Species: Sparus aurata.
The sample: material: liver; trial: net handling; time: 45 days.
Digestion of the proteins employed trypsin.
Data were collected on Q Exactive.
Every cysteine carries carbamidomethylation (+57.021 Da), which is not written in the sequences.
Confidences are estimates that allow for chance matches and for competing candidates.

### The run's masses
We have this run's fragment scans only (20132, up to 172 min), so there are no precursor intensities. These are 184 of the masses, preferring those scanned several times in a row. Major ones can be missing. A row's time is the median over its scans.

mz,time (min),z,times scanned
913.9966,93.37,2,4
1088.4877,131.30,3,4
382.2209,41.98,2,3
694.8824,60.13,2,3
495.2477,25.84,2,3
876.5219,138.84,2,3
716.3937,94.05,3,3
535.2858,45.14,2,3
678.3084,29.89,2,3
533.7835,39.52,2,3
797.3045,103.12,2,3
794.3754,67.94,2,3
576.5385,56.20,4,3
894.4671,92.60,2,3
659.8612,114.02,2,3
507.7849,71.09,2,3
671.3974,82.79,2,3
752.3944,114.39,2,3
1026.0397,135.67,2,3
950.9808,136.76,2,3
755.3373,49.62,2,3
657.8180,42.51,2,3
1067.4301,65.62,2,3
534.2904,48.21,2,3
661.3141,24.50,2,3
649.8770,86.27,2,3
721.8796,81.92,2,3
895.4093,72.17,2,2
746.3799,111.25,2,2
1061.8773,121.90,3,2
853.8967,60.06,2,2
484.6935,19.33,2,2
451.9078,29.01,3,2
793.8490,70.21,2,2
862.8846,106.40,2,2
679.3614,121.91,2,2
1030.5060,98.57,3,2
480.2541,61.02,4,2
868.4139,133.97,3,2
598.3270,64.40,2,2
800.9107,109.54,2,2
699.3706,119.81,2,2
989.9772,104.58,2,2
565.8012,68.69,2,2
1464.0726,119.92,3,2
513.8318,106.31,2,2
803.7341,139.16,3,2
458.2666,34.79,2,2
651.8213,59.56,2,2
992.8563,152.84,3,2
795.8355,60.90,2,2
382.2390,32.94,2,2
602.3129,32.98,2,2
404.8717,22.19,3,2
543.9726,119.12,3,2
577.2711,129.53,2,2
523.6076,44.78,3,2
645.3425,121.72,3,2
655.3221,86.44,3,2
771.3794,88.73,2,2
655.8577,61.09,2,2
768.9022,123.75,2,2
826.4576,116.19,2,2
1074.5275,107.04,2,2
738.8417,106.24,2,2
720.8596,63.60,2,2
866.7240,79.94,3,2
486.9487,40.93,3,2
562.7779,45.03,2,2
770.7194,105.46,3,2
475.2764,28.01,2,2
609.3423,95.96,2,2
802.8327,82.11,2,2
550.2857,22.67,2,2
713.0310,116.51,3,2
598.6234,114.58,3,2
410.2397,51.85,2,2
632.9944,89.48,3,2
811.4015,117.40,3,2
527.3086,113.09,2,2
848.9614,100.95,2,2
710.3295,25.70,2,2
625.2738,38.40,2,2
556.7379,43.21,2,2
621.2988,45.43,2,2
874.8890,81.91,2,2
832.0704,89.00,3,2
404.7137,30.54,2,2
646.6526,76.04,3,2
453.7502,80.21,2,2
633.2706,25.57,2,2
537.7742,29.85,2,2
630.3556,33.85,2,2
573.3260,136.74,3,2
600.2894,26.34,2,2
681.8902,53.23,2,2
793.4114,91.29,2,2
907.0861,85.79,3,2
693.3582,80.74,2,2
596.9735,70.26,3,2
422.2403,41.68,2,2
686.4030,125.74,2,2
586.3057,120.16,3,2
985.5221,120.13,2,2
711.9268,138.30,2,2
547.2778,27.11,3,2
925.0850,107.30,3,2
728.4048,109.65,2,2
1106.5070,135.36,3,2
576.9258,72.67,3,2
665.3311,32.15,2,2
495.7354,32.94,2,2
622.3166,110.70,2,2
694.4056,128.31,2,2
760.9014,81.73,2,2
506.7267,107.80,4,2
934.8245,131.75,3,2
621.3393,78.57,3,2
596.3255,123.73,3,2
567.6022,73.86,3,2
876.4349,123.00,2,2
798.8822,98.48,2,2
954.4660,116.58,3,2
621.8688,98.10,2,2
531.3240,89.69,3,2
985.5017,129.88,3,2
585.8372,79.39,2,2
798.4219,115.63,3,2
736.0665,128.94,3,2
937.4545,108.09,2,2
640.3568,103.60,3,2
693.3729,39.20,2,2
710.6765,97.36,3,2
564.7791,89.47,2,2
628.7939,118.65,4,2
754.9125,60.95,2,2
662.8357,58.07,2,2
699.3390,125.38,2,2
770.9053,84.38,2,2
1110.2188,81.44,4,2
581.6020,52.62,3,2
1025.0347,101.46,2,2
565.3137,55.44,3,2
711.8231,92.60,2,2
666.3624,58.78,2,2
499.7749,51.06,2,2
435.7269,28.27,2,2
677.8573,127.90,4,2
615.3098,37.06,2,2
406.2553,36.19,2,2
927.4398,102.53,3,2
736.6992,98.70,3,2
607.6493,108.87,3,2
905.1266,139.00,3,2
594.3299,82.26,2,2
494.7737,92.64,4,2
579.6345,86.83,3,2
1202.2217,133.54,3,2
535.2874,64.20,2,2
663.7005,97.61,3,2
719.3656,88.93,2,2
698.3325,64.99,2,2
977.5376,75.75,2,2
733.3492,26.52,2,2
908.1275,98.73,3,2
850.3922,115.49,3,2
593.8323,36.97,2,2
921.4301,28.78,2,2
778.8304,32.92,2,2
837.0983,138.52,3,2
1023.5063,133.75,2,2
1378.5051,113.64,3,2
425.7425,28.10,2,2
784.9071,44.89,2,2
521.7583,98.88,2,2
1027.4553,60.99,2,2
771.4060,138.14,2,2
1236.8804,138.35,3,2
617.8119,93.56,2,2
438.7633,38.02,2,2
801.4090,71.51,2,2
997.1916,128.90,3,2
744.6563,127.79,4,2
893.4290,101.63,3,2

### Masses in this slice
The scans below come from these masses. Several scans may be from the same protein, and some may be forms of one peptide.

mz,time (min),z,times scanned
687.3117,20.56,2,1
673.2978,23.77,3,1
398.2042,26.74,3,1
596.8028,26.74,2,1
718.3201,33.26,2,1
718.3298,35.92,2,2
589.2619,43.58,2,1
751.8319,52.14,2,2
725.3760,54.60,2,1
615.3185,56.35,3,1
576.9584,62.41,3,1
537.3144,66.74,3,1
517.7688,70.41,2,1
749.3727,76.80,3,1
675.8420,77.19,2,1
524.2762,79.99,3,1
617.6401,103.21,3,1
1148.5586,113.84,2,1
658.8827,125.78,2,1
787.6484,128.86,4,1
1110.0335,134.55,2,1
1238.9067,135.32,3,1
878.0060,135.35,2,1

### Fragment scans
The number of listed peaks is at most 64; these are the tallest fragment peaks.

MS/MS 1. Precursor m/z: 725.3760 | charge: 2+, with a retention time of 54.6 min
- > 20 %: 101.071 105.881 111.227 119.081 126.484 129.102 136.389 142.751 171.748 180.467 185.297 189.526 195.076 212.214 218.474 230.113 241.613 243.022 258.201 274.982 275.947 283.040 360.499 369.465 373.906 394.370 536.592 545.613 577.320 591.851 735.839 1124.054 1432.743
Best candidate: TQATQTLETTLDK
Est. probability: 0.60
Annotation: 101.07 imm(Q); 129.10 y1-H2O; 230.11 b2; 577.32 y5

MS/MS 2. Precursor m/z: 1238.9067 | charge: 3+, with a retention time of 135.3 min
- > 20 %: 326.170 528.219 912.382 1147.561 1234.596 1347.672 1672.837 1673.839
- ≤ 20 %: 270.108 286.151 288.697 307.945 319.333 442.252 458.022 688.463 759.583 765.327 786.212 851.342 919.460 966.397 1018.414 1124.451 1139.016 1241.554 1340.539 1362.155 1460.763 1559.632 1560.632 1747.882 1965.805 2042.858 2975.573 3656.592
Best candidate: FHQDPASEPDSQGYTGPDIPDLLSPMNSAQCLVK
Est. probability: 0.90
Annotation: 270.11 internal-GPD; 326.17 internal-PDI; 528.22 b4; 765.33 b7-H2O; 912.38 b8; 919.46 y8; 1124.45 b10; 1147.56 y10; 1234.60 y11; 1347.67 y12; 1460.76 y13; 1559.63 b14; 1560.63 b14 isotope; 1672.84 y15; 1673.84 y15 isotope; 2042.86 b19

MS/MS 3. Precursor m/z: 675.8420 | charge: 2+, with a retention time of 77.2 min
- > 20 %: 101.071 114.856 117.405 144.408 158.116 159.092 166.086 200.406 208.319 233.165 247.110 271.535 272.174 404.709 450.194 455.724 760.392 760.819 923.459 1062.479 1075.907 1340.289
Best candidate: WLQYNSSSLPR
Est. probability: 0.75
Annotation: 101.07 imm(Q); 159.09 imm(W); 272.17 y2; 760.39 y7; 923.46 y8; 1062.48 b9-NH3

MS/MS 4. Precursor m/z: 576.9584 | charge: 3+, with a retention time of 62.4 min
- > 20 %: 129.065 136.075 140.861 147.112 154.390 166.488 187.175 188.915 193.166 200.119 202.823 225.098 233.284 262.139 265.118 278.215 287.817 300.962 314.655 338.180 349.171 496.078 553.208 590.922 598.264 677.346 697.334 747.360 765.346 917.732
Best candidate: SHLMEVQLNGGTISDK
Est. probability: 0.99
Annotation: 147.11 y1; 225.10 b2; 262.14 y2; 338.18 b3; 349.17 y3; 598.26 b5; 677.35 y7; 697.33 b6

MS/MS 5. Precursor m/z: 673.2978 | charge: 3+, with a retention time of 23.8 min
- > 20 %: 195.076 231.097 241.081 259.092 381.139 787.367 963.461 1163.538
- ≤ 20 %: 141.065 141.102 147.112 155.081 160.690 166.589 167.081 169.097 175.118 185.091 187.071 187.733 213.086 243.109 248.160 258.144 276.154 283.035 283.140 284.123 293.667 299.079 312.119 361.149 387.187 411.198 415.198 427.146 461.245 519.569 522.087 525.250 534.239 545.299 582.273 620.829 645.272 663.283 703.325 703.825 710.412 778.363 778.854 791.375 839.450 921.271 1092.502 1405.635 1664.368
Best candidate: EEADPANQAETAKEEEEK
Est. probability: 0.99
Annotation: 141.10 internal-PA-CO; 147.11 y1; 169.10 internal-PA; 185.09 internal-DP-CO; 187.07 internal-AD; 213.09 internal-DP; 231.10 a2; 241.08 b2-H2O; 243.11 internal-NQ; 258.14 y2-H2O; 259.09 b2; 276.15 y2; 283.14 internal-PAN; 284.12 internal-ADP; 312.12 b3-H2O; 387.19 y3-H2O; 411.20 internal-PANQ; 427.15 b4-H2O; 534.24 y4; 582.27 y10^2+; 645.27 y5-H2O; 663.28 y5; 703.33 y12^2+; 703.83 y12^2+ isotope; 778.36 y14-H2O^2+; 778.85 y14-NH3^2+; 787.37 y14^2+; 791.38 y6; 963.46 y8; 1092.50 y9; 1163.54 y10; 1405.64 y12

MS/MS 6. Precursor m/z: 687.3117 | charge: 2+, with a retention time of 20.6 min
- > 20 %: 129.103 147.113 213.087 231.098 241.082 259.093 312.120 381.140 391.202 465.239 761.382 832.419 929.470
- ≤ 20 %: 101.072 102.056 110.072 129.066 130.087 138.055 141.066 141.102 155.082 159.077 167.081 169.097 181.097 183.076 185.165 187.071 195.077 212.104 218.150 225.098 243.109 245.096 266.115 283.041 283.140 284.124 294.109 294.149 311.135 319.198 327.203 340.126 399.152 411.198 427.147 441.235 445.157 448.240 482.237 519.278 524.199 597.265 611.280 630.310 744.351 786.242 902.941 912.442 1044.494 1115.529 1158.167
Relative to scan 5, the neutral mass is about 644.26 Da lighter. Shared peaks include scan 5's b2 and y1. Moved by the same mass, divided by the ion's charge: that scan's y8 to 319.20 (y3 here), y9 to 448.24 (y4 here), y10 to 519.28 (y5 here), y12 to 761.38 (y7 here), y14^2+ to 465.24 (y9^2+ here).
Best candidate: EEADPANQAETAK
Est. probability: 0.99
Annotation: 101.07 imm(Q); 102.06 a1; 129.10 y1-H2O; 130.09 y1-NH3; 141.10 internal-PA-CO; 147.11 y1; 159.08 internal-AD-CO; 169.10 internal-PA; 187.07 internal-AD; 213.09 internal-DP; 218.15 y2; 231.10 a2; 241.08 b2-H2O; 243.11 internal-NQ; 259.09 b2; 283.14 internal-PAN; 284.12 internal-ADP; 312.12 b3-H2O; 319.20 y3; 411.20 internal-PANQ; 427.15 b4-H2O; 445.16 b4; 448.24 y4; 465.24 y9^2+; 482.24 internal-PANQA; 519.28 y5; 524.20 b5-H2O; 611.28 internal-PANQAE; 630.31 y6-NH3; 744.35 y7-NH3; 761.38 y7; 832.42 y8; 912.44 y9-NH3; 929.47 y9; 1044.49 y10; 1115.53 y11

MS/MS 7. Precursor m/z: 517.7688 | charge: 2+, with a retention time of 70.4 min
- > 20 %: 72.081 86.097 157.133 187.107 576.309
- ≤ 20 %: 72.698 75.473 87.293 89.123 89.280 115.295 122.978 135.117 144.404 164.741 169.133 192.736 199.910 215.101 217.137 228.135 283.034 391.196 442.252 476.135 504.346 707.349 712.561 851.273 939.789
Best candidate: DVLMSLNSR
Est. probability: 0.90
Annotation: 72.08 imm(V); 86.10 imm(L/I); 187.11 a2; 215.10 b2; 576.31 y5; 707.35 y6

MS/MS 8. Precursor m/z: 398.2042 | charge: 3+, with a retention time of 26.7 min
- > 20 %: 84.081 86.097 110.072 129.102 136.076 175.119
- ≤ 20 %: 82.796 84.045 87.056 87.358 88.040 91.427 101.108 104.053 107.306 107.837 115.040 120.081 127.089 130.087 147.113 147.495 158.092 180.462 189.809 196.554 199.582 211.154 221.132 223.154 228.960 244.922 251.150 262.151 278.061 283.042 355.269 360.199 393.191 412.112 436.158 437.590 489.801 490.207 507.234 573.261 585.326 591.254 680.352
Best candidate: KLIDDTNMSR
Est. probability: 0.99
Annotation: 84.08 imm(K-NH3); 86.10 imm(L/I); 87.06 imm(N); 88.04 imm(D); 101.11 a1; 104.05 imm(M); 158.09 y1-NH3; 175.12 y1; 262.15 y2; 355.27 b3; 393.19 y3; 490.21 y4-NH3; 507.23 y4; 585.33 b5; 591.25 y5-NH3

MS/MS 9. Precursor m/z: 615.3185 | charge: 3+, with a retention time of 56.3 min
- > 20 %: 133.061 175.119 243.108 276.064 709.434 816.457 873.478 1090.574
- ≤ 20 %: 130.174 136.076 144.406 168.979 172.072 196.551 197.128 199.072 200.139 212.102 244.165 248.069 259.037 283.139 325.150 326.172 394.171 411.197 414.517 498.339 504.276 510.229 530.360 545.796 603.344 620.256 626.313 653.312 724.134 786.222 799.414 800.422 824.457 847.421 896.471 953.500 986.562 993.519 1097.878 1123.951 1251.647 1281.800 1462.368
Best candidate: LTEPGQQPPPPESEIPK
Est. probability: 0.90
Annotation: 197.13 b2-H2O; 244.17 y2; 326.17 b3-H2O; 545.80 y10^2+; 626.31 b6; 799.41 y7; 800.42 y7 isotope; 896.47 y8; 993.52 y9; 1090.57 y10
Likely also present: DCEDPNPLIR [z=2] - 175.12 y1; 276.06 b2; 498.34 y4; 709.43 y6; 824.46 y7; 953.50 y8

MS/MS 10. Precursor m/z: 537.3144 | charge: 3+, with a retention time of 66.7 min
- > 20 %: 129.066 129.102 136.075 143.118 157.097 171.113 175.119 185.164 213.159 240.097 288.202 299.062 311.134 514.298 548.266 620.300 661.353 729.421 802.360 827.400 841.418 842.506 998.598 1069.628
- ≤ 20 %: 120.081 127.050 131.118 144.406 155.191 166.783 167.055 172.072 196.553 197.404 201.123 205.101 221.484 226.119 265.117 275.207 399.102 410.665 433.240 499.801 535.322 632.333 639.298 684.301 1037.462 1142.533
Best candidate: VLEQAAGVLSKPELR
Est. probability: 0.99
Annotation: 175.12 y1; 185.16 a2; 213.16 b2; 288.20 y2; 499.80 y9^2+; 514.30 y4; 535.32 y10^2+; 729.42 y6; 842.51 y7; 998.60 y9; 1069.63 y10

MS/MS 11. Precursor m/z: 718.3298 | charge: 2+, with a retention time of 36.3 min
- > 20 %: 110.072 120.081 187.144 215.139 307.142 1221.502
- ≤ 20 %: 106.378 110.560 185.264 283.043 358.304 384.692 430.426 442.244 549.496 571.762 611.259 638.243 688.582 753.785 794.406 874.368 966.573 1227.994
Best candidate: TIFAEHVSDECK
Est. probability: 0.90
Annotation: 110.07 imm(H); 120.08 imm(F); 187.14 a2; 215.14 b2; 307.14 y2; 611.26 y10^2+; 638.24 y5; 874.37 y7; 1221.50 y10

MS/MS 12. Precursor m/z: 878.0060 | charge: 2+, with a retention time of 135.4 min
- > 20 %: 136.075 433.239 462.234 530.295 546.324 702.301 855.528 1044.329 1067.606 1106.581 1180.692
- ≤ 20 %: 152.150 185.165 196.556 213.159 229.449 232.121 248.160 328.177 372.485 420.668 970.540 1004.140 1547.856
Best candidate: YGIQILPDPVILGQTK
Est. probability: 0.99
Annotation: 136.08 imm(Y); 185.17 internal-VI-CO; 213.16 internal-VI; 248.16 y2; 433.24 y4; 462.23 b4; 546.32 y5; 855.53 y8; 1067.61 y10; 1180.69 y11

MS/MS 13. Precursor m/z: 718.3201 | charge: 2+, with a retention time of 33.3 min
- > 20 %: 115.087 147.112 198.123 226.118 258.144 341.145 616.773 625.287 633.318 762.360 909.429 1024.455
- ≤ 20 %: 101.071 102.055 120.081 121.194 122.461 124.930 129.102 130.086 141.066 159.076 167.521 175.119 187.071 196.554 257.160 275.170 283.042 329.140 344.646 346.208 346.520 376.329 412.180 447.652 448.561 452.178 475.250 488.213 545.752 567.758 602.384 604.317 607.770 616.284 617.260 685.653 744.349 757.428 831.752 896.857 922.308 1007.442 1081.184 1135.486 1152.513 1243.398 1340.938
Best candidate: ADPQDFEGTEAQK
Est. probability: 0.99
Annotation: 101.07 imm(Q); 102.06 imm(E); 120.08 imm(F); 129.10 y1-H2O; 130.09 y1-NH3; 147.11 y1; 159.08 a2; 187.07 b2; 198.12 internal-PQ-CO; 226.12 internal-PQ; 257.16 y2-H2O; 258.14 y2-NH3; 275.17 y2; 341.15 internal-DPQ; 346.21 y3; 412.18 b4; 475.25 y4; 488.21 internal-PQDF; 567.76 y10-H2O^2+; 616.77 y11-NH3^2+; 625.29 y11^2+; 633.32 y6; 744.35 y7-H2O; 762.36 y7; 909.43 y8; 1024.46 y9; 1135.49 y10-NH3; 1152.51 y10

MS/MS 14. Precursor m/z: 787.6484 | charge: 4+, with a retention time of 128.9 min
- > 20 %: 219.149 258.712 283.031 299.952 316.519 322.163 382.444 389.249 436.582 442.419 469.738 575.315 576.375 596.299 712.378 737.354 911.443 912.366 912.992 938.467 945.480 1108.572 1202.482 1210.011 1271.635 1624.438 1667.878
Best candidate: PSGPSAVSLDFSLPGVEHVYGIPEHADTLR
Est. probability: 0.90
Annotation: 389.25 y3; 469.74 y8^2+; 575.32 y5; 596.30 b7; 712.38 y6; 911.44 b10; 938.47 y8; 945.48 y17^2+; 1108.57 y10; 1271.64 y11

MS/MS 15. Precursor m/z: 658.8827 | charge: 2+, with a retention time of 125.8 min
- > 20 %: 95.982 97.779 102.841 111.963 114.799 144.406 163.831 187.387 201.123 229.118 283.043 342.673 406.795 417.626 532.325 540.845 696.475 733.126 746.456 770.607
Best candidate: VETQLTLPFLR
Est. probability: 0.90
Annotation: 201.12 a2; 229.12 b2; 532.33 y4; 746.46 y6

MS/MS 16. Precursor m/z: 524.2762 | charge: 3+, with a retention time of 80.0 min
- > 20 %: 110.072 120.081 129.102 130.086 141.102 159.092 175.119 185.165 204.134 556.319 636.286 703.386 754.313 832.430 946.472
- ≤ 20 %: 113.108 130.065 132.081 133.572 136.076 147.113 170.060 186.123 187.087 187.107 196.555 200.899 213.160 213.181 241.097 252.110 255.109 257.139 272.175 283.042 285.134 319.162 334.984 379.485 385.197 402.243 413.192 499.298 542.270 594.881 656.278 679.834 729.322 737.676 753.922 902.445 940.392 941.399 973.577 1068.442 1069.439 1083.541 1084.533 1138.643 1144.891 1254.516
Best candidate: LVGAFHNEFGPLNR
Est. probability: 0.99
Annotation: 110.07 imm(H); 120.08 imm(F); 175.12 y1; 185.17 a2; 213.16 b2; 252.11 internal-HN; 257.14 internal-FH-CO; 285.13 internal-FH; 402.24 y3; 413.19 internal-GAFH; 499.30 y4; 542.27 y9^2+; 556.32 y5; 679.83 y12^2+; 703.39 y6; 832.43 y7; 946.47 y8; 1083.54 y9

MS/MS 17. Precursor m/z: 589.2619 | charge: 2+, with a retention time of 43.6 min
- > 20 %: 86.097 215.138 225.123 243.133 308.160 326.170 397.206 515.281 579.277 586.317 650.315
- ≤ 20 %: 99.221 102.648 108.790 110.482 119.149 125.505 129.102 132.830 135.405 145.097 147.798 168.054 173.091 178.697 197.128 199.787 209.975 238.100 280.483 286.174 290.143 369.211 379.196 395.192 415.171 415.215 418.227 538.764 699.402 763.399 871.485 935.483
Best candidate: no reliable match
A peptide near this m/z would explain some peaks: EITALAPSTM(ox)K [z=2] - 243.13 b2; 415.22 b4; 579.28 y5; 650.32 y6; 763.40 y7; 935.48 y9

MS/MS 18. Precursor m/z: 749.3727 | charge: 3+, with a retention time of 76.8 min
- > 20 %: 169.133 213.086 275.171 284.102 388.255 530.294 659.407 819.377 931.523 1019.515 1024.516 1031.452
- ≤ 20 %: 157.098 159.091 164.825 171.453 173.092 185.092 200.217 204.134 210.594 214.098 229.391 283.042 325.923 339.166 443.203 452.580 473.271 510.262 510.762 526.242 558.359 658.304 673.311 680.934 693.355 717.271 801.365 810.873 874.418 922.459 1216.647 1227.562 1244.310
Best candidate: ASHFTFQPDPVPTQYGPTQK
Est. probability: 0.90
Annotation: 185.09 internal-PD-CO; 213.09 internal-PD; 275.17 y2; 443.20 b4; 473.27 y4; 510.26 y9^2+; 526.24 b5-H2O; 530.29 y5; 673.31 b6-H2O; 693.36 y6; 801.37 b7-H2O; 819.38 b7; 922.46 y8; 1019.52 y9; 1031.45 b9

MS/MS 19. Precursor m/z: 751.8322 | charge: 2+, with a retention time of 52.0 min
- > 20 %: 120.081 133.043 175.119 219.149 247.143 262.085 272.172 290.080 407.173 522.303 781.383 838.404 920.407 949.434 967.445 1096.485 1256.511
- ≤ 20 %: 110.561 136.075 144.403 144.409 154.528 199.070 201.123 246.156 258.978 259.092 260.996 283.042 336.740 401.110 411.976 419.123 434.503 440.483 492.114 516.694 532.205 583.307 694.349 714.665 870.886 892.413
Best candidate: FVCEEGSGDYIAR
Est. probability: 0.99
Annotation: 120.08 imm(F); 133.04 imm(C(cam)); 136.08 imm(Y); 175.12 y1; 219.15 a2; 246.16 y2; 247.14 b2; 259.09 internal-EE; 262.09 internal-CE-CO; 290.08 internal-CE; 401.11 internal-CEE-H2O; 407.17 b3; 419.12 internal-CEE; 522.30 y4; 694.35 y6; 781.38 y7; 838.40 y8; 949.43 y9-H2O; 967.45 y9; 1096.49 y10; 1256.51 y11

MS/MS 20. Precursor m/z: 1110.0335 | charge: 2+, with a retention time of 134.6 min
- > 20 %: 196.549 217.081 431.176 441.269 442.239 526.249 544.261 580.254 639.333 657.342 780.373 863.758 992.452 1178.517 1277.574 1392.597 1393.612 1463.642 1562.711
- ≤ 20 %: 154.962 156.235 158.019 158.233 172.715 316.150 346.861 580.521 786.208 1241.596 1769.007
Best candidate: SEVDIIVADVGEPDSLAAMCK
Est. probability: 0.99
Annotation: 217.08 b2; 316.15 b3; 431.18 b4; 441.27 internal-VDII; 526.25 b5-H2O; 544.26 b5; 580.25 y5; 639.33 b6-H2O; 657.34 b6; 780.37 y7; 992.45 y9; 1178.52 y11; 1277.57 y12; 1392.60 y13; 1393.61 y13 isotope; 1463.64 y14; 1562.71 y15

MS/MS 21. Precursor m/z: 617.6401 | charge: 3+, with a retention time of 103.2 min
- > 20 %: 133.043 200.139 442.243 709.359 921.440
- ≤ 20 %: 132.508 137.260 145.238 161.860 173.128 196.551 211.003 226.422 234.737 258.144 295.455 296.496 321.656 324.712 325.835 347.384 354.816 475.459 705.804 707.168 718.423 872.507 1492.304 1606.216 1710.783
Best candidate: NILSSVNMAPDAQFSTR
Est. probability: 0.60
Annotation: 200.14 a2; 709.36 y6; 921.44 y8

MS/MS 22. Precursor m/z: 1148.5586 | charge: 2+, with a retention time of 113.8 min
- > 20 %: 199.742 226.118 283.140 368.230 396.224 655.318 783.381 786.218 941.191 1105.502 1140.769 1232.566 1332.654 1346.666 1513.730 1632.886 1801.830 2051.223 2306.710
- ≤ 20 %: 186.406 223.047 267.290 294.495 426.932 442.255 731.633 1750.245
Best candidate: PQGIVCQPALSAQQYMDYVK
Est. probability: 0.90
Annotation: 226.12 b2; 283.14 b3; 368.23 a4; 396.22 b4; 655.32 b6; 783.38 b7; 1232.57 y10; 1513.73 y13; 1801.83 y15

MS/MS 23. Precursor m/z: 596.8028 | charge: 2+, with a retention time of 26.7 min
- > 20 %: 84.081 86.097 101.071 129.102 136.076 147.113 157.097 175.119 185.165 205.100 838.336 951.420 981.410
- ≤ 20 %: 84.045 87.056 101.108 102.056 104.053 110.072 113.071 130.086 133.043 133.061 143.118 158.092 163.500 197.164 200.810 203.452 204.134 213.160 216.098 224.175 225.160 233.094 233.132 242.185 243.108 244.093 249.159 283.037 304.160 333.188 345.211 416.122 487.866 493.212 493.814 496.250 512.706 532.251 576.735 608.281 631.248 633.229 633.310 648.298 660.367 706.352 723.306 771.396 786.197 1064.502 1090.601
Best candidate: KLIDDTNMSR
Est. probability: 0.99
Annotation: 84.08 imm(K-NH3); 86.10 imm(L/I); 87.06 imm(N); 101.11 a1; 104.05 imm(M); 158.09 y1-NH3; 175.12 y1; 224.18 b2-H2O; 225.16 b2-NH3; 242.19 b2; 608.28 y5; 723.31 y6; 838.34 y7; 951.42 y8; 1064.50 y9

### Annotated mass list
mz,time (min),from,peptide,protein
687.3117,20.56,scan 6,EEADPANQAETAK,GANAB
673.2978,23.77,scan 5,EEADPANQAETAKEEEEK,GANAB
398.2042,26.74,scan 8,KLIDDTNMSR,"Keratin 18a, tandem duplicate 1 (A0A671U6B7) (or a close relative)"
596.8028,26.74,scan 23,KLIDDTNMSR,"Keratin 18a, tandem duplicate 1 (A0A671U6B7) (or a close relative)"
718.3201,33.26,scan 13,ADPQDFEGTEAQK,HEXB
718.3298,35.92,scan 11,TIFAEHVSDECK,RPL3
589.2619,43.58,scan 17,not assigned,-
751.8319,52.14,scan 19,FVCEEGSGDYIAR,os9
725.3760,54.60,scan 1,TQATQTLETTLDK (uncertain),"os9, if the peptide is right"
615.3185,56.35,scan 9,LTEPGQQPPPPESEIPK,LMAN1
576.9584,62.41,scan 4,SHLMEVQLNGGTISDK,RPL3
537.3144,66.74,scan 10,VLEQAAGVLSKPELR,SCCPDH
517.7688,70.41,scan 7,DVLMSLNSR,GANAB
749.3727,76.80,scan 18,ASHFTFQPDPVPTQYGPTQK,BCKDHB
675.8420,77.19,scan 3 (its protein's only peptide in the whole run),WLQYNSSSLPR (uncertain),"PSME4, if the peptide is right (rests on one peptide)"
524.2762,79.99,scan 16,LVGAFHNEFGPLNR,NIPSNAP3B
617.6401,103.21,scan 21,NILSSVNMAPDAQFSTR (uncertain),"GANAB, if the peptide is right"
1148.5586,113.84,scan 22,PQGIVCQPALSAQQYMDYVK,os9
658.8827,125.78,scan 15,VETQLTLPFLR,MOGS
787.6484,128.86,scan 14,PSGPSAVSLDFSLPGVEHVYGIPEHADTLR,GANAB
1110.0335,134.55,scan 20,SEVDIIVADVGEPDSLAAMCK,SCCPDH
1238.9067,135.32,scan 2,FHQDPASEPDSQGYTGPDIPDLLSPMNSAQCLVK,os9
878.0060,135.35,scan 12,YGIQILPDPVILGQTK,os9

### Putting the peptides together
- Scans 2, 12, 19 and 22: 4 peptides of Endoplasmic reticulum lectin (os9, A0A671TF49). These scans cover residues 72-87, 113-146, 227-239 and 271-290 of its 703 residues. Scan 1 may belong here too.
- Scans 4 and 11: 2 peptides of Large ribosomal subunit protein uL3 (RPL3, A0A671X145). These scans cover residues 116-127 and 190-205 of its 415 residues.
- Scans 5, 6, 7 and 14: 4 peptides of Neutral alpha-glucosidase AB (GANAB, A0A671WPC5). These scans cover residues 158-166, 212-229 and 247-276 of its 951 residues. Scan 21 may belong here too.
- Scans 10 and 20: 2 peptides of Saccharopine dehydrogenase-like oxidoreductase (SCCPDH, A0A671UW85). These scans cover residues 58-93 of its 442 residues.